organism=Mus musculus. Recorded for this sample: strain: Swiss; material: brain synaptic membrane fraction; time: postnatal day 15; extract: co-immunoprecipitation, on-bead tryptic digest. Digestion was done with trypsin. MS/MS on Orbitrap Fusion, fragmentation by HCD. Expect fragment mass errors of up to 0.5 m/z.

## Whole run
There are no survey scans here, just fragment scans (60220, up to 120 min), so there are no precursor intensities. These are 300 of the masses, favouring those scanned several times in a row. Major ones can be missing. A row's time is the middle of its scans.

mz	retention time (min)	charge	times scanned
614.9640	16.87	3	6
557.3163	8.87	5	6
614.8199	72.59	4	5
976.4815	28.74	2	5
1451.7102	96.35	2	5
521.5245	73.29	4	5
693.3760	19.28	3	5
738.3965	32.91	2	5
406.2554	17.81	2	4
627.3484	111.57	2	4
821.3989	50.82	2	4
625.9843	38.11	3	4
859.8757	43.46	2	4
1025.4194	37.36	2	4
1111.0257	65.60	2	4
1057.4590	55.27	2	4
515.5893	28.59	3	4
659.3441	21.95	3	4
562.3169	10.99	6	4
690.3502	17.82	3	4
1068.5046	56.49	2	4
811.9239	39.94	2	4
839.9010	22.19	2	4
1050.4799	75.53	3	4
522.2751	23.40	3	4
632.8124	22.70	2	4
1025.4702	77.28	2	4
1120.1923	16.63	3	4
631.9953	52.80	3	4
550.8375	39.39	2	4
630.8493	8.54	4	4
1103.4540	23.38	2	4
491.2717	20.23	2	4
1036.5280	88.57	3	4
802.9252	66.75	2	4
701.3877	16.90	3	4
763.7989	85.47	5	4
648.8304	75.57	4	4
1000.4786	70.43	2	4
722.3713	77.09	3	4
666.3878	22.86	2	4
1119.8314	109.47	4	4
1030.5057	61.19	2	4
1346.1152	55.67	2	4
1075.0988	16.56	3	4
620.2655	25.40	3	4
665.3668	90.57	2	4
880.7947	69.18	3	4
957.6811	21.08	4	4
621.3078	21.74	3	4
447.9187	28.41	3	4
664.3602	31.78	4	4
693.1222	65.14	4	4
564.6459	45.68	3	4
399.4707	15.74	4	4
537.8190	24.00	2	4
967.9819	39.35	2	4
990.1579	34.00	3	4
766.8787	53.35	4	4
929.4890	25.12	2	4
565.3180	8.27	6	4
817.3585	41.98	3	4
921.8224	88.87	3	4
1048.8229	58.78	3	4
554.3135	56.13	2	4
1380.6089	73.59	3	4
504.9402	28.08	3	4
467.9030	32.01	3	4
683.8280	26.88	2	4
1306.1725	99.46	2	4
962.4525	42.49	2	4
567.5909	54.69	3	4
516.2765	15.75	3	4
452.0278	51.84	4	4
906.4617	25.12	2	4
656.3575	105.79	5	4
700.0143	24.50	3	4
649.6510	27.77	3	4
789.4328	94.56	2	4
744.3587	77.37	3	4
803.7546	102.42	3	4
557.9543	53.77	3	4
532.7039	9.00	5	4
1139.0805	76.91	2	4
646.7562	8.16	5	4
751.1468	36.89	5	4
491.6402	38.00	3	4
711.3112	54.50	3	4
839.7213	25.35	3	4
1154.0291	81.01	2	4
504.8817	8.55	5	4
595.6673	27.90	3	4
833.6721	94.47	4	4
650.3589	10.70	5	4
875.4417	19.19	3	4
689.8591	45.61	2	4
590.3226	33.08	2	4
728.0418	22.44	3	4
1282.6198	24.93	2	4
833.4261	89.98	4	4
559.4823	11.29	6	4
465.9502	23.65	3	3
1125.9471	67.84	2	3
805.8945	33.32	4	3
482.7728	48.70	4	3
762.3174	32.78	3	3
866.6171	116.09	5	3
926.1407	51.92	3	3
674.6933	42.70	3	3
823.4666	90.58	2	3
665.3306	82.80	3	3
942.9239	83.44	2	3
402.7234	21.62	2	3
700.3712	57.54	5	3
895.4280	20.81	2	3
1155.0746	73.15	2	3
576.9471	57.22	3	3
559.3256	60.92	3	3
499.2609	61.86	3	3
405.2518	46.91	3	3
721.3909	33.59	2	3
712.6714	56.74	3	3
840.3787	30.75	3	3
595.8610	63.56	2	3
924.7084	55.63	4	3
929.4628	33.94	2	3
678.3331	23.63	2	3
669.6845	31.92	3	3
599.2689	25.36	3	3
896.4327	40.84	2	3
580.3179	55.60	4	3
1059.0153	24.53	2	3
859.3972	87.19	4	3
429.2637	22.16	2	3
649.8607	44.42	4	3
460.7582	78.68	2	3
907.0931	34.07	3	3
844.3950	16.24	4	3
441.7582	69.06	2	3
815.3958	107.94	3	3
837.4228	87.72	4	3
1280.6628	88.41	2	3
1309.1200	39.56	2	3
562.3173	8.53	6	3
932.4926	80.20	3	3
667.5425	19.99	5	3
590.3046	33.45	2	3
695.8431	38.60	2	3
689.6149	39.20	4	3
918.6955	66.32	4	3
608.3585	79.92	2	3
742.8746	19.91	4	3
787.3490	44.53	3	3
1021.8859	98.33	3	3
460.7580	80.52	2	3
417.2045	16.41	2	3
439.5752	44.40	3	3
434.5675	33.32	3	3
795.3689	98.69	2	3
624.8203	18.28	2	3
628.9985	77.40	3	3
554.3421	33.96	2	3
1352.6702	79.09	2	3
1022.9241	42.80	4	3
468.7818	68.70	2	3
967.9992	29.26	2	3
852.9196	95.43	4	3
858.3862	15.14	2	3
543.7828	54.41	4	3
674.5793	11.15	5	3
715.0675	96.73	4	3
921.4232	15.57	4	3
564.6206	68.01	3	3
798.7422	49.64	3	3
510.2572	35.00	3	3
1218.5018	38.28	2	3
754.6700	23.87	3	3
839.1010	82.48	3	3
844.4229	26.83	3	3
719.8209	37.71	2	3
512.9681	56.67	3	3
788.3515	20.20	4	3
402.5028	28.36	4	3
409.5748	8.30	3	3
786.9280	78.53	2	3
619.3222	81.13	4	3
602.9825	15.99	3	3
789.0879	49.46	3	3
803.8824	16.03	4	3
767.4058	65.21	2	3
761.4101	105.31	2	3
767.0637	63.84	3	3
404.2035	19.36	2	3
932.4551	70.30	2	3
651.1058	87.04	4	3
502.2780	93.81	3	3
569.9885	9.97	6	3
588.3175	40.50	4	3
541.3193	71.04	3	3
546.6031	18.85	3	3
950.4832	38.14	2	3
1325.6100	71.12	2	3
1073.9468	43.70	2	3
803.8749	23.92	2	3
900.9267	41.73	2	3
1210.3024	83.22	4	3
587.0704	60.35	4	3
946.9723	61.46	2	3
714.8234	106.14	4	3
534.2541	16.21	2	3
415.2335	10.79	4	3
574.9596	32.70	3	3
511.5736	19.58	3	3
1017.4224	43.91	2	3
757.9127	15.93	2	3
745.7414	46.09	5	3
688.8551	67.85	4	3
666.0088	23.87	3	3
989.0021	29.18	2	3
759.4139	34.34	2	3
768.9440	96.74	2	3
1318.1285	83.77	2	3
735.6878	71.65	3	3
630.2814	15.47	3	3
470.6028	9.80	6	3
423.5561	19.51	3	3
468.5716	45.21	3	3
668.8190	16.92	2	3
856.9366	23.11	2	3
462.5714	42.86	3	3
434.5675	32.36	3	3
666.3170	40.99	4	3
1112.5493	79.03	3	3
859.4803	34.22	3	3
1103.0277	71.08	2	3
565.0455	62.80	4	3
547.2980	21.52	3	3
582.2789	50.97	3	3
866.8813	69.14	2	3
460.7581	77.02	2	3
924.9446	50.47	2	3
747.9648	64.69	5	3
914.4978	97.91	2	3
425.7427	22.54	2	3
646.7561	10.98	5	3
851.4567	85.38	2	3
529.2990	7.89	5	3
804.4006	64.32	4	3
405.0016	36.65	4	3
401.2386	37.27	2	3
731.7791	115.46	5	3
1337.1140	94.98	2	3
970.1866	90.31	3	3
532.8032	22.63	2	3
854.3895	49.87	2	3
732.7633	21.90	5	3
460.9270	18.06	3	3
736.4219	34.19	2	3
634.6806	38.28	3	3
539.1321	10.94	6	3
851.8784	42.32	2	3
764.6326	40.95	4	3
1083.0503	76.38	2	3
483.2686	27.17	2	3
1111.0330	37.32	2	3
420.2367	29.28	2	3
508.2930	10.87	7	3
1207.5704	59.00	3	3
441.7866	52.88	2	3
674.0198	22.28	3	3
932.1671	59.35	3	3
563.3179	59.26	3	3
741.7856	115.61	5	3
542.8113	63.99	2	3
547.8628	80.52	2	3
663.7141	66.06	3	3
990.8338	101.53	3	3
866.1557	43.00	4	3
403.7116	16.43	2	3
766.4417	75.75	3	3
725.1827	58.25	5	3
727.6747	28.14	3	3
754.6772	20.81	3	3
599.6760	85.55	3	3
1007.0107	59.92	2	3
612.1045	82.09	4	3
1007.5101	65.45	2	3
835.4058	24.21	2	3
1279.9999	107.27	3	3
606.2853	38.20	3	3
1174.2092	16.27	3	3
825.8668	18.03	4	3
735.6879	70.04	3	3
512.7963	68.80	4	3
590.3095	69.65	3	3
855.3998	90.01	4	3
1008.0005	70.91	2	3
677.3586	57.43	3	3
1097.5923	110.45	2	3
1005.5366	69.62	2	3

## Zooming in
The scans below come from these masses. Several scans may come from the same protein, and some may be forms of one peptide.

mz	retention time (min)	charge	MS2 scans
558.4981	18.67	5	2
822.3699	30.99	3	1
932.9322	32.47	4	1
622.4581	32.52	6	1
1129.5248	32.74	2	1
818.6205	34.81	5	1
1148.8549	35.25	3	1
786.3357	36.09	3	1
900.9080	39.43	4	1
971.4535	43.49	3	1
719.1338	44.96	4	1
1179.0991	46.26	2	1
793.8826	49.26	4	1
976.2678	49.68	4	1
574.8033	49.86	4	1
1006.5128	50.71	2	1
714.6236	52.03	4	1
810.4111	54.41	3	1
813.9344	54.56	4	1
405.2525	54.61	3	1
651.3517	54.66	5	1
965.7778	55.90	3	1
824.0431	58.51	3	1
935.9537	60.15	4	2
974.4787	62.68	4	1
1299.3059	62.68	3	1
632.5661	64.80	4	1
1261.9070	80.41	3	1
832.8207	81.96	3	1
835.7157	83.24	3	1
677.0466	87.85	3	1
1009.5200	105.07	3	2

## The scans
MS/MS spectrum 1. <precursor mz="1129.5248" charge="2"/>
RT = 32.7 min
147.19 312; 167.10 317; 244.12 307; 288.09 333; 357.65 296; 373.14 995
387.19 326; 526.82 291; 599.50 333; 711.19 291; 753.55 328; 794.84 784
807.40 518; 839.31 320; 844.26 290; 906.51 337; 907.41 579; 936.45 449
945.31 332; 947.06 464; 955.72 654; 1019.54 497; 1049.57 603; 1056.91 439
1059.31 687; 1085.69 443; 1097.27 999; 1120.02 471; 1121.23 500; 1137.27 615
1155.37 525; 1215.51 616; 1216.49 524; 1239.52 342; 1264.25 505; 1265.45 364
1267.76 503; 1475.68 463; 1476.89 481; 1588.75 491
Peak annotations: {"147.19": "y1", "373.14": "y3", "844.26": "y8", "945.31": "y9", "1588.75": "y16", "794.84": "y16^2", "936.45": "y19^2", "288.09": "b3", "387.19": "b4"}
Leading candidate: SEAVGPEPGSSGEETSDAVVPEK
Posterior probability: 90%
Also possible: none
Protein: Protein FAM13C (Fam13c, Q9DBR2)

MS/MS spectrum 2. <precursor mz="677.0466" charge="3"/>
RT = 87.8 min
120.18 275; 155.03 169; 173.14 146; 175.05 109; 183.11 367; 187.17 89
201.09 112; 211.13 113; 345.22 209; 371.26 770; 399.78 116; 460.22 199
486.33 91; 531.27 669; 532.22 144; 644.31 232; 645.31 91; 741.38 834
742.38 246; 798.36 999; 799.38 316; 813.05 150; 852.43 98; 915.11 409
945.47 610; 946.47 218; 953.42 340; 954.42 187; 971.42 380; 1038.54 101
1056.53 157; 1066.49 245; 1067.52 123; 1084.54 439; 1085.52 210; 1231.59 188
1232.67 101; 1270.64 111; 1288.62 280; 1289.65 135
Peak annotations: {"175.05": "y1", "345.22": "y3", "460.22": "y4", "531.27": "y5", "644.31": "y6", "741.38": "y7", "371.26": "y7^2", "798.36": "y8", "399.78": "y8^2", "945.47": "y9", "813.05": "y15^2", "915.11": "y17^2", "201.09": "b2", "971.42": "b9", "486.33": "b9^2", "1084.54": "b10", "1231.59": "b11", "1288.62": "b12", "183.11": "b2-H2O", "852.43": "b8-H2O", "953.42": "b9-H2O", "1066.49": "b10-H2O", "1270.64": "b12-H2O", "173.14": "y3^2 or a2", "120.18": "Imm-F", "532.22": "y5 13C", "645.31": "y6 13C", "742.38": "y7 13C", "799.38": "y8 13C", "946.47": "y9 13C", "954.42": "b9-H2O 13C", "1067.52": "b10-H2O 13C", "1085.52": "b10 13C", "1232.67": "b11 13C", "1289.65": "b12 13C"}
Leading candidate: EAGFLRPVTIFGPIADVAR
Posterior probability: 99%
Also possible: none
Protein: Tight junction protein 1 (Tjp1, P39447)

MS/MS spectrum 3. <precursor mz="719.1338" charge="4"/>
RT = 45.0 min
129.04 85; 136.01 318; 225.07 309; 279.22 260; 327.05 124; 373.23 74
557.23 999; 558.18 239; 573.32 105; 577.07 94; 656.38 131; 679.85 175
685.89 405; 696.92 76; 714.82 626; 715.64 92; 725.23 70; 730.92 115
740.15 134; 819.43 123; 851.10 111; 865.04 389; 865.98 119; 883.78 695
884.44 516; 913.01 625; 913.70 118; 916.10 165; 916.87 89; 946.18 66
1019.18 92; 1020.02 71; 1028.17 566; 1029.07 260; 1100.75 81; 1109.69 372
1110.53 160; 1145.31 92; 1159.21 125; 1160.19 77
Peak annotations: {"373.23": "y3", "557.23": "y5", "279.22": "y5^2", "656.38": "y6", "819.43": "y7", "1145.31": "y10", "573.32": "y10^2", "883.78": "y23^3", "913.01": "y24^3", "225.07": "b2", "865.04": "b15^2", "577.07": "b15^3", "913.70": "b16^2", "1028.17": "b18^2", "685.89": "b18^3", "1109.69": "b19^2", "740.15": "b19^3", "1159.21": "b20^2", "725.23": "b6-NH3", "1019.18": "b18-H2O^2", "1100.75": "b19-H2O^2", "714.82": "p-H2O^4", "136.01": "Imm-Y", "558.18": "y5 13C"}
Leading candidate: HSPYRTLEPVRPPVVPNDYVPSPTR
Posterior probability: 90%
Also possible: none
Protein: Abl interactor 2 (Abi2, P62484)

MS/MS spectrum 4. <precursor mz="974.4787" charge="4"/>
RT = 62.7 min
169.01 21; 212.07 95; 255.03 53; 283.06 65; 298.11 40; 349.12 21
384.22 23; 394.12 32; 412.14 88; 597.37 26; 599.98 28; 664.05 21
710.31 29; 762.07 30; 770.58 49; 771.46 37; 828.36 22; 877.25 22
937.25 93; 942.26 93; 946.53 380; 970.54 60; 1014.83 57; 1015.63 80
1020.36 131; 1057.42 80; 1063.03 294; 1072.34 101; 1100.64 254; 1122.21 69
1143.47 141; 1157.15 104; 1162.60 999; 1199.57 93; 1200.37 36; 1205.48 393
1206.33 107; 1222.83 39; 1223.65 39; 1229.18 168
Peak annotations: {"664.05": "y11^2", "770.58": "y13^2", "937.25": "y16^2", "1072.34": "y19^2", "1100.64": "y29^3", "212.07": "b3", "283.06": "b4", "412.14": "b5", "597.37": "b7", "710.31": "b8", "762.07": "b15^2", "394.12": "b5-H2O", "255.03": "a4", "384.22": "a5"}
Leading candidate: GGPAEGQLQENDRVAMVNGVSMDNVEHAFAVQQLRK
Posterior probability: 90%
Also possible: none
Protein: Tight junction protein 1 (Tjp1, P39447)

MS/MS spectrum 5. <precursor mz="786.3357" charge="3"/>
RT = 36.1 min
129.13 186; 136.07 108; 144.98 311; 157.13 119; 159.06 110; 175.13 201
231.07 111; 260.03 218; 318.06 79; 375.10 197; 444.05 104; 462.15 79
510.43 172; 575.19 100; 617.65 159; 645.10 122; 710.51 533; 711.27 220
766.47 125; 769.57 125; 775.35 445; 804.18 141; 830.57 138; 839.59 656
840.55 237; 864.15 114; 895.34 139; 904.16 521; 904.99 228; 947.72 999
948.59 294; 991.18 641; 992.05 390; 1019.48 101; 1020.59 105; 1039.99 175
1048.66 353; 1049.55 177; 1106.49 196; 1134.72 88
Peak annotations: {"175.13": "y1", "575.19": "y4", "1019.48": "y8", "510.43": "y8^2", "617.65": "y10^2", "710.51": "y12^2", "775.35": "y13^2", "839.59": "y14^2", "904.16": "y15^2", "947.72": "y16^2", "991.18": "y17^2", "1048.66": "y18^2", "144.98": "b2", "260.03": "b3", "375.10": "b4", "462.15": "b5", "157.13": "y1-H2O", "830.57": "y14-H2O^2", "444.05": "b5-H2O", "1134.72": "y20^2 or y9"}
Leading candidate: SGDDSSEEEGEVDSEVEFPRR selected as M+2
Posterior probability: 99%
Also possible: none
Protein: Mitogen-activated protein kinase kinase kinase 13 (Map3k13, Q1HKZ5)

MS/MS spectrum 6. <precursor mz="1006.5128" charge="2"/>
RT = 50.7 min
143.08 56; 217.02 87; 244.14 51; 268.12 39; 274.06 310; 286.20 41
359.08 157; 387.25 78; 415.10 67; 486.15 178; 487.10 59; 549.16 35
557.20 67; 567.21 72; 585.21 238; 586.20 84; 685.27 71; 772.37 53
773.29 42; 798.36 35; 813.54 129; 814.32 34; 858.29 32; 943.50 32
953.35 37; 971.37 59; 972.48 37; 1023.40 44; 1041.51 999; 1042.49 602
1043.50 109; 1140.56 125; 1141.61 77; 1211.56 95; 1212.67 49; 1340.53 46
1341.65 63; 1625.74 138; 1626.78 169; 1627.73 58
Peak annotations: {"244.14": "y2", "685.27": "y7", "772.37": "y8", "1041.51": "y11", "1140.56": "y12", "1211.56": "y13", "1340.53": "y14", "1625.74": "y17", "813.54": "y17^2", "217.02": "b2", "274.06": "b3", "387.25": "b4", "971.37": "b10", "1023.40": "y11-H2O", "953.35": "b10-H2O", "359.08": "a4", "943.50": "a10", "972.48": "b10 13C", "1042.49": "y11 13C", "1141.61": "y12 13C", "1212.67": "y13 13C", "1626.78": "y17 13C"}
Leading candidate: SEGIPSTEAVPTASPLSGSPK
Posterior probability: 99%
Also possible: none
Protein: Mitogen-activated protein kinase kinase kinase 13 (Map3k13, Q1HKZ5)

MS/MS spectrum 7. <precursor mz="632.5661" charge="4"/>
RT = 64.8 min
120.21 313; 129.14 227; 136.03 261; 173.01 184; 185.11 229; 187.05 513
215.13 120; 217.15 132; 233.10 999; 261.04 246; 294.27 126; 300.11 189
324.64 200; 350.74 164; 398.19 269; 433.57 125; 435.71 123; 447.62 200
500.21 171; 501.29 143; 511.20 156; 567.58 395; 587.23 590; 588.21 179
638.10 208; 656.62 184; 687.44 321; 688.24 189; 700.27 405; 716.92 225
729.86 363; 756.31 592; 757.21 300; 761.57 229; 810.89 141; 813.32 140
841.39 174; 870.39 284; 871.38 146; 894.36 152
Peak annotations: {"500.21": "y4", "587.23": "y5", "294.27": "y5^2", "700.27": "y6", "350.74": "y6^2", "813.32": "y7", "870.39": "y8", "435.71": "y8^2", "638.10": "y12^2", "687.44": "y13^2", "810.89": "y15^2", "756.31": "y21^3", "261.04": "b2", "233.10": "a2", "120.21": "Imm-F", "588.21": "y5 13C", "871.38": "y8 13C"}
Leading candidate: FLPSDPNHFVVGTDMGLISHSTR
Posterior probability: 99%
Also possible: none
Protein: Cytoplasmic dynein 2 intermediate chain 1 (Dync2i1, Q8C761)

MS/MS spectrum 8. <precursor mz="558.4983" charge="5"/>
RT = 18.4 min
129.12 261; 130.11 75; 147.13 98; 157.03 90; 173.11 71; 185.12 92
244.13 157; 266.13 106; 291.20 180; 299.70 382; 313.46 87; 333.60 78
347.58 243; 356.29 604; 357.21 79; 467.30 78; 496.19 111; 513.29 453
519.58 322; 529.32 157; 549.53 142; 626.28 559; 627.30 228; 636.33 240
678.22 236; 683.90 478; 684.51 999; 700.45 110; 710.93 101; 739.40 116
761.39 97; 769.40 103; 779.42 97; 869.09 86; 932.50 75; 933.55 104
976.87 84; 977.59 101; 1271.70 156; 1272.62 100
Peak annotations: {"147.13": "y1", "244.13": "y2", "529.32": "y5", "932.50": "y9", "1271.70": "y12", "636.33": "y12^2", "700.45": "y13^2", "769.40": "y14^2", "869.09": "y16^2", "933.55": "y17^2", "976.87": "y18^2", "684.51": "y19^3", "626.28": "b5", "739.40": "b6", "129.12": "y1-H2O", "496.19": "b4-NH3", "513.29": "b4 or y14^3", "627.30": "b5 13C", "1272.62": "y12 13C"}
Leading candidate: FNHNLLPSETVHKPELSSKTPTSPK
Posterior probability: 99%
Also possible: none
Protein: Tight junction protein 1 (Tjp1, P39447)

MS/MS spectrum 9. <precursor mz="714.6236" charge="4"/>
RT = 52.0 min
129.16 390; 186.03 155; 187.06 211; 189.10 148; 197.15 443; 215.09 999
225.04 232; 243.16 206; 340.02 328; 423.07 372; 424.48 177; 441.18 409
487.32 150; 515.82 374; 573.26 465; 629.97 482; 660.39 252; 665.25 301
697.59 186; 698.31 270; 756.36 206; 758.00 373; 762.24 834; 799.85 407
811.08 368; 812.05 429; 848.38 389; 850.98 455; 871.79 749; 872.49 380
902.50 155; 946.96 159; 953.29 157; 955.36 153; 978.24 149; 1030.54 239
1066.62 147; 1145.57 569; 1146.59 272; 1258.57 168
Peak annotations: {"573.26": "y5", "660.39": "y6", "902.50": "y8", "487.32": "y9^2", "1030.54": "y10", "515.82": "y10^2", "1145.57": "y11", "1258.57": "y12", "629.97": "y12^2", "665.25": "y13^2", "758.00": "y15^2", "850.98": "y17^2", "762.24": "y22^3", "871.79": "y25^3", "129.16": "y1-H2O", "225.04": "b2-H2O", "340.02": "b3-H2O", "441.18": "b4-H2O", "953.29": "b8-H2O", "1066.62": "b9-H2O", "215.09": "a2", "243.16": "b2 or y2-NH3", "756.36": "y7-NH3 or y22-H2O^3", "799.85": "b15^2 or y23^3", "1146.59": "y11 13C"}
Leading candidate: EIDTLNERLAGEGQAIDGAELSKGQLK
Posterior probability: 90%
Also possible: none
Protein: WD repeat-containing protein 37 (Wdr37, Q8CBE3)

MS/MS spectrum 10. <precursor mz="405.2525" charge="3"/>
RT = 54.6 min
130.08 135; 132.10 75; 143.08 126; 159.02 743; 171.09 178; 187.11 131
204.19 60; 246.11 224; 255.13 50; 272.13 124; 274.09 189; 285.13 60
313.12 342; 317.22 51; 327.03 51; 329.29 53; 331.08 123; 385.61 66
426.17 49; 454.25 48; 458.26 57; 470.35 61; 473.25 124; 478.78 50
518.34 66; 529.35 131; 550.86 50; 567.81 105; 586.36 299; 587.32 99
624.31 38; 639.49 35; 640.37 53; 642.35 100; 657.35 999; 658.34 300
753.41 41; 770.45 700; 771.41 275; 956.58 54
Peak annotations: {"204.19": "y2", "317.22": "y3", "473.25": "y4", "586.36": "y5", "657.35": "y6", "329.29": "y6^2", "770.45": "y7", "385.61": "y7^2", "956.58": "y8", "478.78": "y8^2", "550.86": "y10^2", "171.09": "b2", "130.08": "y1-NH3", "187.11": "y2-NH3", "640.37": "y6-NH3", "753.41": "y7-NH3", "426.17": "b4-H2O", "143.08": "a2", "159.02": "Imm-W", "587.32": "y5 13C", "658.34": "y6 13C", "771.41": "y7 13C"}
Leading candidate: LGSWLAIRIGK
Posterior probability: 99%
Also possible: none
Protein: Tight junction protein 1 (Tjp1, P39447)

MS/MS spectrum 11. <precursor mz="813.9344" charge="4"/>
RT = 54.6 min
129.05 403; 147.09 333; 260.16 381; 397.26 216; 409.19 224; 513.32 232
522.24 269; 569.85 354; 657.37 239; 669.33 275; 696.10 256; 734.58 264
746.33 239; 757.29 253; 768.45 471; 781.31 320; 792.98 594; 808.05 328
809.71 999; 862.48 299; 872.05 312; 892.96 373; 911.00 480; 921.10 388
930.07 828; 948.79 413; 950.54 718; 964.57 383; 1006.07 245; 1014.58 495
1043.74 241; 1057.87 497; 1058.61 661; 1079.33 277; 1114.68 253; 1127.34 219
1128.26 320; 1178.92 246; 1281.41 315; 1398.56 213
Peak annotations: {"147.09": "y1", "260.16": "y2", "757.29": "y14^2", "792.98": "y15^2", "892.96": "y17^2", "950.54": "y18^2", "1014.58": "y19^2", "1057.87": "y20^2", "1178.92": "y22^2", "948.79": "y26^3", "409.19": "b4", "522.24": "b5", "669.33": "b6", "768.45": "b7", "513.32": "b9^2", "569.85": "b10^2", "1127.34": "b21^2", "1398.56": "b26^2", "129.05": "y1-H2O", "1114.68": "y10 or y21^2", "809.71": "p-H2O^4"}
Leading candidate: LASHIFVKEISQDSLAARDGNIQEGDVVLK
Posterior probability: 99%
Also possible: none
Protein: Tight junction protein 1 (Tjp1, P39447)

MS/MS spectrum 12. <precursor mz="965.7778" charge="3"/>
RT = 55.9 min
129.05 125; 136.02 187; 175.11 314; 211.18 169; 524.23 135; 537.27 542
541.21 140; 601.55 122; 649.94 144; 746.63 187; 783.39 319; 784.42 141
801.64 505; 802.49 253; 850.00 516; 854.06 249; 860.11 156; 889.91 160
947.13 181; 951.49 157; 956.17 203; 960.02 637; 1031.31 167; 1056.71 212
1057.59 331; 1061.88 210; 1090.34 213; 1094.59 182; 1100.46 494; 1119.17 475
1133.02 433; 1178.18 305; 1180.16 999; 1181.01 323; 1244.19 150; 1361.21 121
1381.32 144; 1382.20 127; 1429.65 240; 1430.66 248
Peak annotations: {"175.11": "y1", "537.27": "y4", "1090.34": "y9", "1178.18": "y19^2", "541.21": "b5", "783.39": "b7", "854.06": "b14^2", "947.13": "b16^2", "1180.16": "b20^2", "1244.19": "b21^2", "1361.21": "b23^2", "524.23": "b5-NH3", "960.02": "p-H2O^3", "136.02": "Imm-Y", "784.42": "b7 13C"}
Leading candidate: [-17.0265]-QASRDLEQPSYRYEVSSYTDQFSR
Posterior probability: 90%
Also possible: none
Protein: Tight junction protein 1 (Tjp1, P39447)

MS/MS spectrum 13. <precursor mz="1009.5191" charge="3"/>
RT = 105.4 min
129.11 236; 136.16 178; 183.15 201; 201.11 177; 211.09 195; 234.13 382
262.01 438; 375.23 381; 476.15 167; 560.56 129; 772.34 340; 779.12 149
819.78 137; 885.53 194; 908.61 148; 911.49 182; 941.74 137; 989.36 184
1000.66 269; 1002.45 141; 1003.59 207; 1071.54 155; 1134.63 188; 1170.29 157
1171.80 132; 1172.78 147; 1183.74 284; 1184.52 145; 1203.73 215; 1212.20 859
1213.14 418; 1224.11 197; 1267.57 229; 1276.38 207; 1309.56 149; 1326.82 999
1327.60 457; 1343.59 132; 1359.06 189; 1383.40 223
Peak annotations: {"201.11": "y3^2", "772.34": "y6", "885.53": "y7", "1000.66": "y8", "1343.59": "y11", "989.36": "y16^2", "1183.74": "y19^2", "1212.20": "y20^2", "1276.38": "y21^2", "1326.82": "y22^2", "1383.40": "y23^2", "262.01": "b2", "375.23": "b3", "476.15": "b4", "1071.54": "b18^2", "234.13": "a2", "1003.59": "p-H2O^3", "136.16": "Imm-Y"}
Leading candidate: NFITQGPYENRTVYETLDIGWQLLR
Posterior probability: 99%
Also possible: none
Protein: V-type proton ATPase subunit B, brain isoform (Atp6v1b2, P62814)

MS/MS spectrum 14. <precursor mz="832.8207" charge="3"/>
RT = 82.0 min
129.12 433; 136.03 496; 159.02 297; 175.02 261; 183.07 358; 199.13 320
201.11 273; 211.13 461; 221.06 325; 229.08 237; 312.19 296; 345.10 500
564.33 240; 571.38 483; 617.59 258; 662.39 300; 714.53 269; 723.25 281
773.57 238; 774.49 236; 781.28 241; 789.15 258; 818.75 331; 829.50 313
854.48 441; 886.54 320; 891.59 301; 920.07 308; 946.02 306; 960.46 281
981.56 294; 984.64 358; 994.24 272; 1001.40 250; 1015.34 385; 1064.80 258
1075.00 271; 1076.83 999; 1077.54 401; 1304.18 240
Peak annotations: {"175.02": "y1", "345.10": "y3", "886.54": "y16^2", "1015.34": "y19^2", "199.13": "b2", "312.19": "b3", "1076.83": "b20^2", "229.08": "y2-NH3", "781.28": "y8-NH3", "854.48": "b8-H2O", "571.38": "b10^2 or y11-H2O^2", "723.25": "y7-H2O or y20-H2O^3"}
Leading candidate: VVLREAGFLRPVTIFGPIADVAR
Posterior probability: 90%
Also possible: none
Protein: Tight junction protein 1 (Tjp1, P39447)

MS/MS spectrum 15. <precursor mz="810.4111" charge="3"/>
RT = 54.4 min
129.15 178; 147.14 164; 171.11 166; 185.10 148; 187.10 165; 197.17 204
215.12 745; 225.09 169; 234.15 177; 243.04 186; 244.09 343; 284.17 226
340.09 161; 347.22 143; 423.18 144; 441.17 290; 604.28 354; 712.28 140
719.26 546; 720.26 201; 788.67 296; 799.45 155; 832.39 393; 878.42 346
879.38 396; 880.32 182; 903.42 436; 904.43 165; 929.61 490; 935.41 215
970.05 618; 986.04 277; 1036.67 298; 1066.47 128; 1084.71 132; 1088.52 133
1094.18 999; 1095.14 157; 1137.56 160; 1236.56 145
Relative to scan 9, the neutral mass is about 426.25 Da lighter. Shifted by that mass: that scan's y5 to 147.14 (y1 here), y6 to 234.15 (y2 here), y10 to 604.28 (y6 here), y11 to 719.26 (y7 here), y12 to 832.39 (y8 here).
Peak annotations: {"147.14": "y1", "234.15": "y2", "347.22": "y3", "604.28": "y6", "719.26": "y7", "832.39": "y8", "903.42": "y9", "1088.52": "y11", "929.61": "y18^2", "986.04": "y19^2", "1036.67": "y20^2", "1094.18": "y21^2", "243.04": "b2", "129.15": "y1-H2O", "225.09": "b2-H2O", "340.09": "b3-H2O", "441.17": "b4-H2O", "1066.47": "b9-H2O", "1137.56": "b10-H2O", "215.12": "a2", "720.26": "y7 13C", "904.43": "y9 13C"}
Leading candidate: EIDTLNERLAGEGQAIDGAELSK
Posterior probability: 99%
Also possible: none
Protein: WD repeat-containing protein 37 (Wdr37, Q8CBE3)

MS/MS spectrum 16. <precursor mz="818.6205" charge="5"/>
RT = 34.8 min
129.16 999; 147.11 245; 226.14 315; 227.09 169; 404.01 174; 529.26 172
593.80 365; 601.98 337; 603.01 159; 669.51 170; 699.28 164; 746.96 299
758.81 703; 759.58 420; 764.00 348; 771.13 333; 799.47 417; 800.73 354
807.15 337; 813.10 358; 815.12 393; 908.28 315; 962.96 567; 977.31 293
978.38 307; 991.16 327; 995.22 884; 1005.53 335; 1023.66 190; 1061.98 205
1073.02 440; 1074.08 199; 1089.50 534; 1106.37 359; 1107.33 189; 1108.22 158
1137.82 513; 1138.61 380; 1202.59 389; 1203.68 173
Peak annotations: {"147.11": "y1", "977.31": "y8", "1202.59": "y10", "764.00": "y13^2", "1137.82": "y22^2", "758.81": "y22^3", "978.38": "b9", "1106.37": "b10", "800.73": "b15^2", "908.28": "b17^2", "129.16": "y1-H2O", "226.14": "b2-H2O", "601.98": "y10^2 or b11^2", "962.96": "b29^3 or y28^3", "995.22": "b30^3 or y29^3", "1089.50": "y21^2 or b10-NH3", "815.12": "p-H2O^5", "1107.33": "b10 13C"}
Leading candidate: KDVNDTASFKPPEVASKPPGASLAGPKPVPQSQFSEHDK selected as M+1
Posterior probability: 85%
Also possible: none
Protein: Tight junction protein 1 (Tjp1, P39447)

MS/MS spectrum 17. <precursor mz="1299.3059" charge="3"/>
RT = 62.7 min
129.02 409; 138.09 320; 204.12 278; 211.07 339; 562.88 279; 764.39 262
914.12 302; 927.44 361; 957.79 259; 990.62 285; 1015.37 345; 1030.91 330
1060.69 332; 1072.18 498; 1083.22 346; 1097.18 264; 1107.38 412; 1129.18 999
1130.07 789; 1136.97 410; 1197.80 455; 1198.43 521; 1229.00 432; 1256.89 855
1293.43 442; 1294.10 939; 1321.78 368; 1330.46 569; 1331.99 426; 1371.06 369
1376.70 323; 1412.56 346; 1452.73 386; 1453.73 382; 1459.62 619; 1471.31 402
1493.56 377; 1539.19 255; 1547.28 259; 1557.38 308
Peak annotations: {"1060.69": "y9", "1197.80": "y10", "1015.37": "y18^2", "1072.18": "y19^2", "1229.00": "y33^3", "1198.43": "b34^3", "129.02": "y1-H2O"}
Leading candidate: GGPAEGQLQENDRVAMVNGVSMDNVEHAFAVQQLRK selected as M+1
Posterior probability: 55%
Also possible: none
Protein: Tight junction protein 1 (Tjp1, P39447), if the peptide is right

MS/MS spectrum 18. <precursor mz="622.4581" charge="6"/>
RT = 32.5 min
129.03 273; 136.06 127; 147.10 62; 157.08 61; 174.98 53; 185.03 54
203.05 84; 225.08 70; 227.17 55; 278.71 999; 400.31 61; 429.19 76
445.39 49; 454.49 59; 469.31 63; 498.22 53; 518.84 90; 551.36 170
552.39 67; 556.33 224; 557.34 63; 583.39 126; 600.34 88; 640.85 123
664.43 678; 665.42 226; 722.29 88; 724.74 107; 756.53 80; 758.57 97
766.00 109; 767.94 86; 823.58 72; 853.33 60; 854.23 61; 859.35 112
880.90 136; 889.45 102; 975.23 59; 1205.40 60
Peak annotations: {"174.98": "y1", "556.33": "y5", "278.71": "y5^2", "454.49": "y8^2", "518.84": "y9^2", "583.39": "y10^2", "640.85": "y11^2", "722.29": "y12^2", "766.00": "y13^2", "823.58": "y14^2", "880.90": "y15^2", "469.31": "b4", "551.36": "b10^2", "664.43": "b12^2", "157.08": "y1-H2O", "889.45": "b8 or y8-H2O", "136.06": "Imm-Y", "557.34": "y5 13C"}
Leading candidate: KVQIPVSHPDPEPVSDNEDDSYDEEVHDPRAGR selected as M+1
Posterior probability: 98%
Also possible: none
Protein: Tight junction protein 1 (Tjp1, P39447)

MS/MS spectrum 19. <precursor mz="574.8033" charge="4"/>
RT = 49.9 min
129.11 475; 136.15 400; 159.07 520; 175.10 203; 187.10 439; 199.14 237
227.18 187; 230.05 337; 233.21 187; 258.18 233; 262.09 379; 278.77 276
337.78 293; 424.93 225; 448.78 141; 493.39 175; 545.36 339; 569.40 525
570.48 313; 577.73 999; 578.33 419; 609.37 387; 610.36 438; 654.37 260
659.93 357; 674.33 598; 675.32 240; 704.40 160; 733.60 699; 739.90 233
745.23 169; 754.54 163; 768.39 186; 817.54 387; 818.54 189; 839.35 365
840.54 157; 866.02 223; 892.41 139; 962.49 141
Peak annotations: {"175.10": "y1", "262.09": "y2", "674.33": "y6", "337.78": "y6^2", "745.23": "y7", "892.41": "y8", "230.05": "b2", "258.18": "b5^2", "962.49": "b9-NH3", "675.32": "y6 13C"}
Leading candidate: QTVVSVHDLPEKAFAPSLDSR
Posterior probability: 90%
Also possible: none
Protein: Cytoplasmic dynein 2 intermediate chain 1 (Dync2i1, Q8C761)

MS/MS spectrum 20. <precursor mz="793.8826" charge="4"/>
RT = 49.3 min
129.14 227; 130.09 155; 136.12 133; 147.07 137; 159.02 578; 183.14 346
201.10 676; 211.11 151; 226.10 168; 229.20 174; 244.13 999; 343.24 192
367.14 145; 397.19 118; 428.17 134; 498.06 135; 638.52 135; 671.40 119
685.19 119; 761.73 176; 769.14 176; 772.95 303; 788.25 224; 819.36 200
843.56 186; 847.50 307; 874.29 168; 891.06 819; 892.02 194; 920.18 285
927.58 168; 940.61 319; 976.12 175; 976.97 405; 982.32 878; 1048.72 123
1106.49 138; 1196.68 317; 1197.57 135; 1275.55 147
Peak annotations: {"147.07": "y1", "244.13": "y2", "343.24": "y3", "1106.49": "y10", "819.36": "y15^2", "847.50": "y16^2", "891.06": "y17^2", "940.61": "y18^2", "976.12": "y19^2", "1196.68": "y24^2", "920.18": "y27^3", "982.32": "y28^3", "229.20": "b2", "769.14": "b15^2", "129.14": "y1-H2O", "226.10": "y2-H2O", "211.11": "b2-H2O", "397.19": "b3-H2O", "1275.55": "b12-H2O", "201.10": "a2", "159.02": "Imm-W"}
Leading candidate: EVWTQHPGEGTAVSGGSEEKDFSDVTVVPK
Posterior probability: 90%
Also possible: none
Protein: Cytoplasmic dynein 2 intermediate chain 1 (Dync2i1, Q8C761)

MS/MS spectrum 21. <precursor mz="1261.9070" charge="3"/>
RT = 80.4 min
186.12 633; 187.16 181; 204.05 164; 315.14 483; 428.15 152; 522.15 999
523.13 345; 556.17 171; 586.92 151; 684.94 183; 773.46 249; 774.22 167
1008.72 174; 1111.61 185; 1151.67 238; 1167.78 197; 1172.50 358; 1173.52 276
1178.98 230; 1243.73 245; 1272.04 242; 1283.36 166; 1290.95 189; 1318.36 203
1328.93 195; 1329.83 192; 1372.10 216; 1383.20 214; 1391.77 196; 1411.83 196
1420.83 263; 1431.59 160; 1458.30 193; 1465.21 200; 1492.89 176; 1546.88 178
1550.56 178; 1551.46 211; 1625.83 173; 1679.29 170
Peak annotations: {"522.15": "y4", "1172.50": "y9", "586.92": "y9^2", "773.46": "y12^2", "1328.93": "y22^2", "1550.56": "y26^2", "186.12": "b2", "315.14": "b3", "428.15": "b4", "556.17": "b6", "1492.89": "b27^2", "1431.59": "y11-NH3", "523.13": "y4 13C", "1173.52": "y9 13C"}
Leading candidate: NAELGAEGEEQDSVAQRDLPEPEFPFQYDPSYR
Posterior probability: 90%
Also possible: none
Protein: G-protein coupled receptor-associated sorting protein 2 (Gprasp2, Q8BUY8)

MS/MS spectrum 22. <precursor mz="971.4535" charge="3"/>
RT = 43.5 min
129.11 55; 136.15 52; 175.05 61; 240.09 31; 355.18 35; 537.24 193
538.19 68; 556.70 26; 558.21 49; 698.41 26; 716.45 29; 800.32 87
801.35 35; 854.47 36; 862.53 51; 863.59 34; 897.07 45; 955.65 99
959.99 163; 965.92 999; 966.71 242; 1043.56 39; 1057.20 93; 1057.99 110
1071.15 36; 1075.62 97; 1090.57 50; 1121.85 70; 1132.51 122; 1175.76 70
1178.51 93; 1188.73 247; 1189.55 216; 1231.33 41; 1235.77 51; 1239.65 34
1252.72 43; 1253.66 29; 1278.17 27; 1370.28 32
Compared with scan 12, the neutral mass is about 17.03 Da heavier. The peaks in common include scan 12's y1, y4, y9 and y19^2. Shifted by that mass, divided by the ion's charge: that scan's b5 to 558.21, b7 to 800.32, b14^2 to 862.53, b16^2 to 955.65, b20^2 to 1188.73.
Peak annotations: {"175.05": "y1", "537.24": "y4", "1090.57": "y9", "1189.55": "y10", "1057.20": "y17^2", "1178.51": "y19^2", "1235.77": "y20^2", "558.21": "b5", "800.32": "b7", "556.70": "b10^2", "716.45": "b12^2", "862.53": "b14^2", "955.65": "b16^2", "1188.73": "b20^2", "1252.72": "b21^2", "136.15": "Imm-Y", "538.19": "y4 13C", "801.35": "b7 13C"}
Leading candidate: QASRDLEQPSYRYEVSSYTDQFSR
Posterior probability: 99%
Also possible: none
Protein: Tight junction protein 1 (Tjp1, P39447)

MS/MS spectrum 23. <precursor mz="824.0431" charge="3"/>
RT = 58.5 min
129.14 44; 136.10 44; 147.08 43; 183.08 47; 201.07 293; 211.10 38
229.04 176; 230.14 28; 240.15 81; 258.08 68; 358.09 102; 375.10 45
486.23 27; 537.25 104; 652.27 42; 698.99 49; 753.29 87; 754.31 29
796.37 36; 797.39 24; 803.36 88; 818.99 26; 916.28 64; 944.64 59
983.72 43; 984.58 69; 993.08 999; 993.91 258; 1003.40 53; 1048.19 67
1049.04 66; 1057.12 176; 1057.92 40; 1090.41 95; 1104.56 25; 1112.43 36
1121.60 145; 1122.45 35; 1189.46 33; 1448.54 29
Relative to scan 22, this peptide measures about 442.23 Da lighter. Shared peaks include that scan's y4, y9, y10 and y17^2. Moved by the same mass: that scan's b7 to 358.09 (b3 here).
Peak annotations: {"537.25": "y4", "753.29": "y6", "916.28": "y7", "1003.40": "y8", "1090.41": "y9", "1189.46": "y10", "944.64": "y15^2", "993.08": "y16^2", "1057.12": "y17^2", "1121.60": "y18^2", "229.04": "b2", "358.09": "b3", "486.23": "b4", "1112.43": "y18-H2O^2", "211.10": "b2-H2O", "201.07": "a2", "136.10": "Imm-Y", "754.31": "y6 13C"}
Leading candidate: DLEQPSYRYEVSSYTDQFSR
Posterior probability: 99%
Also possible: none
Protein: Tight junction protein 1 (Tjp1, P39447)

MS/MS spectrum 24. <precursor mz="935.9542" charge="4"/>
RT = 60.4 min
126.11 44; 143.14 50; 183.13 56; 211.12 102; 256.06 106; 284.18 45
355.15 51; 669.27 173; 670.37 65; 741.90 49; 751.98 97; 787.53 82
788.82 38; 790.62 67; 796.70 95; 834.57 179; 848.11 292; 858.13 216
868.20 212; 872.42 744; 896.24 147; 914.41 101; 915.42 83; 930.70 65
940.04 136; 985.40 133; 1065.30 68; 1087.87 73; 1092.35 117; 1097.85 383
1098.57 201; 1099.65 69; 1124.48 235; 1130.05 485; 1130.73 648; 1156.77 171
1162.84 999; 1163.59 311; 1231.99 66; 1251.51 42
Peak annotations: {"284.18": "y2", "355.15": "y3", "669.27": "y7", "914.41": "y9", "985.40": "y10", "1098.57": "y11", "1231.99": "y23^2", "1097.85": "y30^3", "1162.84": "y32^3", "143.14": "b2", "256.06": "b3", "788.82": "y23-H3PO4^3", "1251.51": "a12", "670.37": "y7 13C", "1099.65": "y11 13C"}
Leading candidate: AAIPPPVYEEPDRPRS[+79.9663]PTGPSNSFLANMGGTVAHK
Posterior probability: 45%
Also possible: AAIPPPVYEEPDRPRSPTGPS[+79.9663]NSFLANMGGTVAHK [10%]; AAIPPPVYEEPDRPRSPTGPSNS[+79.9663]FLANMGGTVAHK [10%]; AAIPPPVY[+79.9663]EEPDRPRSPTGPSNSFLANMGGTVAHK [10%]
Protein: Splicing factor 45 (Rbm17, Q8JZX4), if the peptide is right

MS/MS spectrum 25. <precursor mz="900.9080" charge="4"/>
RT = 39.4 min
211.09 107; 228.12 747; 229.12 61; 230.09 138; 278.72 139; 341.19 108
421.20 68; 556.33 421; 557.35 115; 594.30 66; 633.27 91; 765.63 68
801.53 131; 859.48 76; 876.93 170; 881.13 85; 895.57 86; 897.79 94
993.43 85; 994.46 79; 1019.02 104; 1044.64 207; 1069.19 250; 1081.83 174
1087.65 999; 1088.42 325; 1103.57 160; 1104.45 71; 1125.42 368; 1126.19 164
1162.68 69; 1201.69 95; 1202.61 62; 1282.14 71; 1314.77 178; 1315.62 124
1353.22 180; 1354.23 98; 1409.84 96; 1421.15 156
Peak annotations: {"230.09": "y4^2", "556.33": "y5", "278.72": "y5^2", "881.13": "y15^2", "1103.57": "y19^2", "1201.69": "y21^2", "801.53": "y21^3", "1314.77": "y23^2", "876.93": "y23^3", "1087.65": "y29^3", "1125.42": "y30^3", "228.12": "b2", "341.19": "b3", "211.09": "b2-NH3", "421.20": "b4-NH3", "993.43": "y26^3 or y17-H2O^2", "557.35": "y5 13C"}
Leading candidate: VQIPVSHPDPEPVSDNEDDSYDEEVHDPRAGR
Posterior probability: 90%
Also possible: none
Protein: Tight junction protein 1 (Tjp1, P39447)

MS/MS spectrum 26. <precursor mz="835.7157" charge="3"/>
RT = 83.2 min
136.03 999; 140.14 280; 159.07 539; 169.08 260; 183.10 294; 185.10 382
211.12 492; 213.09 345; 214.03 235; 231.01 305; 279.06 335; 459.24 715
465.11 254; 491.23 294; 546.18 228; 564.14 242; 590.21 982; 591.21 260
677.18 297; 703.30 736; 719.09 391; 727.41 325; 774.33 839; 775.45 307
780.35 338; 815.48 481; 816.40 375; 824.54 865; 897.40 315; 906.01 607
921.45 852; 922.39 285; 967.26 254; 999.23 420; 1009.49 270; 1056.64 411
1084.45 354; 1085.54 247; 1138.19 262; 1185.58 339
Peak annotations: {"459.24": "y4", "590.21": "y5", "703.30": "y6", "774.33": "y7", "921.45": "y8", "1084.45": "y9", "1185.58": "y10", "719.09": "y12^2", "824.54": "y14^2", "906.01": "y15^2", "999.23": "y16^2", "1056.64": "y17^2", "1138.19": "y18^2", "231.01": "b2", "491.23": "b4-H2O", "677.18": "b5-H2O", "136.03": "Imm-Y", "159.07": "Imm-W", "591.21": "y5 13C", "775.45": "y7 13C", "922.39": "y8 13C", "1085.54": "y9 13C"}
Leading candidate: ETYDWYPNHNTYFALMGNLR
Posterior probability: 99%
Also possible: none
Protein: Small ribosomal subunit protein mS33 (Mrps33, Q9D2R8)

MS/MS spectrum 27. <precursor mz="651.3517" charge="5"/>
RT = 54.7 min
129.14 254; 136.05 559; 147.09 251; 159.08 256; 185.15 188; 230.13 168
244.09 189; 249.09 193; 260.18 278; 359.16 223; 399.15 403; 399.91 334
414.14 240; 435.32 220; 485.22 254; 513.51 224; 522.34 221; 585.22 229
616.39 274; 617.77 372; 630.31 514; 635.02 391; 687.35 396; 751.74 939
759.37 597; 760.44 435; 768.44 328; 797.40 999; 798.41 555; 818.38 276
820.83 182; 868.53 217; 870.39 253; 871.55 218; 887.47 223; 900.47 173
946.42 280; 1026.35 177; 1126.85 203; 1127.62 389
Same neutral mass as scan 11, at another charge and at about the same time. The peaks in common include that scan's b5, b7, b9^2, y1 and y2.
Peak annotations: {"147.09": "y1", "260.18": "y2", "359.16": "y3", "230.13": "y4^2", "630.31": "y6", "759.37": "y7", "887.47": "y8", "185.15": "b2", "522.34": "b5", "768.44": "b7", "513.51": "b9^2", "751.74": "b21^3", "129.14": "y1-H2O", "244.09": "a3", "868.53": "a8", "870.39": "y8-NH3 or b16^2"}
Leading candidate: LASHIFVKEISQDSLAARDGNIQEGDVVLK
Posterior probability: 90%
Also possible: none
Protein: Tight junction protein 1 (Tjp1, P39447)

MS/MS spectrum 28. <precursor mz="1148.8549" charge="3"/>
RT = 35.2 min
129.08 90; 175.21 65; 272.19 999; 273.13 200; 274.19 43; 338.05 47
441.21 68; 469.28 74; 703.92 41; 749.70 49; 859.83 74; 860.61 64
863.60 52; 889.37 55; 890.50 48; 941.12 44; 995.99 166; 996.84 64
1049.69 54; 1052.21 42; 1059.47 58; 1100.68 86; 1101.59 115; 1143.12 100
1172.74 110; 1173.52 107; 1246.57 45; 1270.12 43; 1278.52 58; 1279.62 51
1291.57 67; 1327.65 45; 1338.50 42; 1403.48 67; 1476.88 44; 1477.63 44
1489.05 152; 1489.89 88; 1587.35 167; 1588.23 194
Peak annotations: {"175.21": "y1", "272.19": "y2", "1246.57": "y10", "1059.47": "y18^2", "749.70": "y19^3", "1172.74": "y20^2", "1278.52": "y22^2", "1489.05": "y26^2", "469.28": "b4", "889.37": "b8", "1101.59": "b10", "1327.65": "b12", "863.60": "b16^2", "1587.35": "b28^2", "1143.12": "p-H2O^3"}
Leading candidate: KVQIPVSHPDPEPVSDNEDDSYDEEVHDPR
Posterior probability: 90%
Also possible: none
Protein: Tight junction protein 1 (Tjp1, P39447)

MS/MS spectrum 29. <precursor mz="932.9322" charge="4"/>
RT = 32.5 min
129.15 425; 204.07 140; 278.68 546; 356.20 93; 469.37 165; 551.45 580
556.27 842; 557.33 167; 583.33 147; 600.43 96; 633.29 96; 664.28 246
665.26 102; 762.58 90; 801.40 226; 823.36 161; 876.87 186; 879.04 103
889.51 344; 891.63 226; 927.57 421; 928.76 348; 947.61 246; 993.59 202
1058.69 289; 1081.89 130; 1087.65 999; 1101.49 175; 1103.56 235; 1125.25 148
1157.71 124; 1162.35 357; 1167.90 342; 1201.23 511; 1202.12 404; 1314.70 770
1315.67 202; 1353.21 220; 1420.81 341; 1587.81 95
Against scan 25, the neutral mass is about 128.10 Da heavier. Recurring here: that scan's y5, y5^2, y19^2, y21^3, y23^2, y23^3, y29^3 and y30^3. Shifted by that mass: scan 25's b2 to 356.20 (b3 here), b3 to 469.37 (b4 here).
Peak annotations: {"556.27": "y5", "278.68": "y5^2", "583.33": "y10^2", "823.36": "y14^2", "1103.56": "y19^2", "801.40": "y21^3", "1314.70": "y23^2", "876.87": "y23^3", "1420.81": "y25^2", "947.61": "y25^3", "1087.65": "y29^3", "1125.25": "y30^3", "1167.90": "y31^3", "356.20": "b3", "469.37": "b4", "889.51": "b8", "1101.49": "b10", "551.45": "b10^2", "664.28": "b12^2", "762.58": "b14^2", "1058.69": "b28^3", "993.59": "y17-H2O^2 or y26^3", "1201.23": "y21^2 or y32^3", "557.33": "y5 13C"}
Leading candidate: KVQIPVSHPDPEPVSDNEDDSYDEEVHDPRAGR
Posterior probability: 90%
Also possible: none
Protein: Tight junction protein 1 (Tjp1, P39447)

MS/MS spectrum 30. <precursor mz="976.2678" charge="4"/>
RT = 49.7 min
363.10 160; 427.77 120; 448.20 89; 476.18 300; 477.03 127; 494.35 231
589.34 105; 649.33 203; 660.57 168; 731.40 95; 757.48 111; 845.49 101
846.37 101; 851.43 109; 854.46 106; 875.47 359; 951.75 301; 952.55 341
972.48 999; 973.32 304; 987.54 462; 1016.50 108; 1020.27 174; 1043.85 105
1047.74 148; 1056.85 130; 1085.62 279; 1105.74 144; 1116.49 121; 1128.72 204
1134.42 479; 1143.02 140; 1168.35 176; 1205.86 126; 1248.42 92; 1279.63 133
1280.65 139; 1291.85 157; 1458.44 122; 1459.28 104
Peak annotations: {"649.33": "y5", "987.54": "y8", "494.35": "y8^2", "1116.49": "y9", "1279.63": "y10", "1291.85": "y22^2", "1143.02": "y30^3", "363.10": "b3", "476.18": "b4", "589.34": "b5", "845.49": "b7", "851.43": "b23^3", "875.47": "b24^3", "1458.44": "b26^2", "1047.74": "b28^3", "1105.74": "b20-H2O^2", "448.20": "a4", "477.03": "b4 13C"}
Leading candidate: [-17.0265]-QNHILKQPALGHPGQRPDKEPNLAYEPQLPYIEK
Posterior probability: 90%
Also possible: none
Protein: Tight junction protein 1 (Tjp1, P39447)

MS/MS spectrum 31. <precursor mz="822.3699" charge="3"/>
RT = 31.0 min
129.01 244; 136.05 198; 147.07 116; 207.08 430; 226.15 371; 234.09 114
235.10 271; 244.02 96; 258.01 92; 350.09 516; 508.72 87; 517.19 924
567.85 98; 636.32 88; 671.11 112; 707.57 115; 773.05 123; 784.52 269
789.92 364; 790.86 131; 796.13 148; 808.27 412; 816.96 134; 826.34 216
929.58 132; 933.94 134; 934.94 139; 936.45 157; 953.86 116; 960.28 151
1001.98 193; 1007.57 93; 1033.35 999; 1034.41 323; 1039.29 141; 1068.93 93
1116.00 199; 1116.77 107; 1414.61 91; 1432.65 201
Peak annotations: {"234.09": "y2", "636.32": "y6", "808.27": "y8", "936.45": "y9", "1033.35": "y10", "517.19": "y10^2", "567.85": "y11^2", "1001.98": "y20^2", "1116.00": "y22^2", "235.10": "b2", "350.09": "b3", "929.58": "b9", "1432.65": "b14", "1414.61": "b14-H2O", "207.08": "a2", "1034.41": "y10 13C"}
Leading candidate: SFDLGSPKPGDETTPQGDSADEKS
Posterior probability: 90%
Also possible: none
Protein: Kalirin (Kalrn, A2CG49)

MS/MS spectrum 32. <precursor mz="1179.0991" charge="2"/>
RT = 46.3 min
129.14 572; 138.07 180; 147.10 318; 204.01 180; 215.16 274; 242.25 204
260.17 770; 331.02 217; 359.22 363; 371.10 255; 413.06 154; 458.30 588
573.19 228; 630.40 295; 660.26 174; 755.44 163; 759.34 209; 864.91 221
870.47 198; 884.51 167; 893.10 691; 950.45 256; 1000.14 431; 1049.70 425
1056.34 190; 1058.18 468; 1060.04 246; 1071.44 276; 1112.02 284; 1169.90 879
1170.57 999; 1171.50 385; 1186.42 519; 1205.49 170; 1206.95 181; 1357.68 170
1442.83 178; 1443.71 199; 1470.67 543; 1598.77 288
Compared with scan 11, this peptide measures about 895.52 Da lighter. Shared peaks include that scan's y1, y2 and y20^2.
Peak annotations: {"147.10": "y1", "260.17": "y2", "359.22": "y3", "458.30": "y4", "630.40": "y6", "759.34": "y7", "1442.83": "y13", "1058.18": "y20^2", "573.19": "b5", "660.26": "b6", "1071.44": "b10", "1186.42": "b11", "1357.68": "b13", "1470.67": "b14", "1598.77": "b15", "864.91": "b16^2", "1000.14": "b19^2", "1049.70": "b20^2", "129.14": "y1-H2O", "242.25": "y2-H2O", "870.47": "y8-NH3", "755.44": "b7-H2O", "215.16": "a2", "893.10": "y17^2 or b17^2", "950.45": "y18^2 or b18^2", "1169.90": "p-H2O^2", "1443.71": "y13 13C"}
Leading candidate: EISQDSLAARDGNIQEGDVVLK
Posterior probability: 99%
Also possible: none
Protein: Tight junction protein 1 (Tjp1, P39447)

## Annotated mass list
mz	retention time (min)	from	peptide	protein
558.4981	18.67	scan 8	FNHNLLPSETVHKPELSSKTPTSPK	Tjp1
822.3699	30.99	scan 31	SFDLGSPKPGDETTPQGDSADEKS	Kalrn
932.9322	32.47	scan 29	KVQIPVSHPDPEPVSDNEDDSYDEEVHDPRAGR	Tjp1
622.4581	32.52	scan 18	KVQIPVSHPDPEPVSDNEDDSYDEEVHDPRAGR selected as M+1	Tjp1
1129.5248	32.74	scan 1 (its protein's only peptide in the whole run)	SEAVGPEPGSSGEETSDAVVPEK	Fam13c (rests on one peptide)
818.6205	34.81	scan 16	KDVNDTASFKPPEVASKPPGASLAGPKPVPQSQFSEHDK selected as M+1	Tjp1
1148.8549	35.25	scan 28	KVQIPVSHPDPEPVSDNEDDSYDEEVHDPR	Tjp1
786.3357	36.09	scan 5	SGDDSSEEEGEVDSEVEFPRR selected as M+2	Map3k13
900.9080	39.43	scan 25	VQIPVSHPDPEPVSDNEDDSYDEEVHDPRAGR	Tjp1
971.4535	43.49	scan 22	QASRDLEQPSYRYEVSSYTDQFSR	Tjp1
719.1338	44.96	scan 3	HSPYRTLEPVRPPVVPNDYVPSPTR	Abi2
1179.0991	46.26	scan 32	EISQDSLAARDGNIQEGDVVLK	Tjp1
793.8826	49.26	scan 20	EVWTQHPGEGTAVSGGSEEKDFSDVTVVPK	Dync2i1
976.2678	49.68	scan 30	[-17.0265]-QNHILKQPALGHPGQRPDKEPNLAYEPQLPYIEK	Tjp1
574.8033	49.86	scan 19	QTVVSVHDLPEKAFAPSLDSR	Dync2i1
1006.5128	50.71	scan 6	SEGIPSTEAVPTASPLSGSPK	Map3k13
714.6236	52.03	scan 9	EIDTLNERLAGEGQAIDGAELSKGQLK	Wdr37
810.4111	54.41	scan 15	EIDTLNERLAGEGQAIDGAELSK	Wdr37
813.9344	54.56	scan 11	LASHIFVKEISQDSLAARDGNIQEGDVVLK	Tjp1
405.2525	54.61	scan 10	LGSWLAIRIGK	Tjp1
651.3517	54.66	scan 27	LASHIFVKEISQDSLAARDGNIQEGDVVLK	Tjp1
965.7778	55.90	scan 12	[-17.0265]-QASRDLEQPSYRYEVSSYTDQFSR	Tjp1
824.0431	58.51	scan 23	DLEQPSYRYEVSSYTDQFSR	Tjp1
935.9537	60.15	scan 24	AAIPPPVYEEPDRPRS[+79.9663]PTGPSNSFLANMGGTVAHK (only a guess)	Rbm17, if the peptide is right
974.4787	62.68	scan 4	GGPAEGQLQENDRVAMVNGVSMDNVEHAFAVQQLRK	Tjp1
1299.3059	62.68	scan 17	GGPAEGQLQENDRVAMVNGVSMDNVEHAFAVQQLRK selected as M+1 (uncertain)	Tjp1, if the peptide is right
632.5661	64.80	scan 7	FLPSDPNHFVVGTDMGLISHSTR	Dync2i1
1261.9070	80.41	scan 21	NAELGAEGEEQDSVAQRDLPEPEFPFQYDPSYR	Gprasp2
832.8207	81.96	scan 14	VVLREAGFLRPVTIFGPIADVAR	Tjp1
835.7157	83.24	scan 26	ETYDWYPNHNTYFALMGNLR	Mrps33
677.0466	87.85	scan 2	EAGFLRPVTIFGPIADVAR	Tjp1
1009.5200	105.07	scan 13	NFITQGPYENRTVYETLDIGWQLLR	Atp6v1b2

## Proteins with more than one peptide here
- Scans 2, 4, 8, 10, 11, 12, 14, 16, 18, 22, 23, 25, 27, 28, 29, 30 and 32: 14 peptides of Tight junction protein 1 (Tjp1, P39447). These scans cover residues 62-97, 111-143, 202-231, 554-564, 636-658, 1015-1072, 1282-1320 and 1545-1569 of its 1745 residues. Scan 17 may belong here too.
- Scans 5 and 6: 2 peptides of Mitogen-activated protein kinase kinase kinase 13 (Map3k13, Q1HKZ5). These scans cover residues 553-573 and 805-825 of its 959 residues.
- Scans 7, 19 and 20: 3 peptides of Cytoplasmic dynein 2 intermediate chain 1 (Dync2i1, Q8C761). These scans cover residues 496-525, 598-618 and 811-833 of its 999 residues.
- Scans 9 and 15: 2 peptides of WD repeat-containing protein 37 (Wdr37, Q8CBE3). These scans cover residues 82-108 of its 496 residues.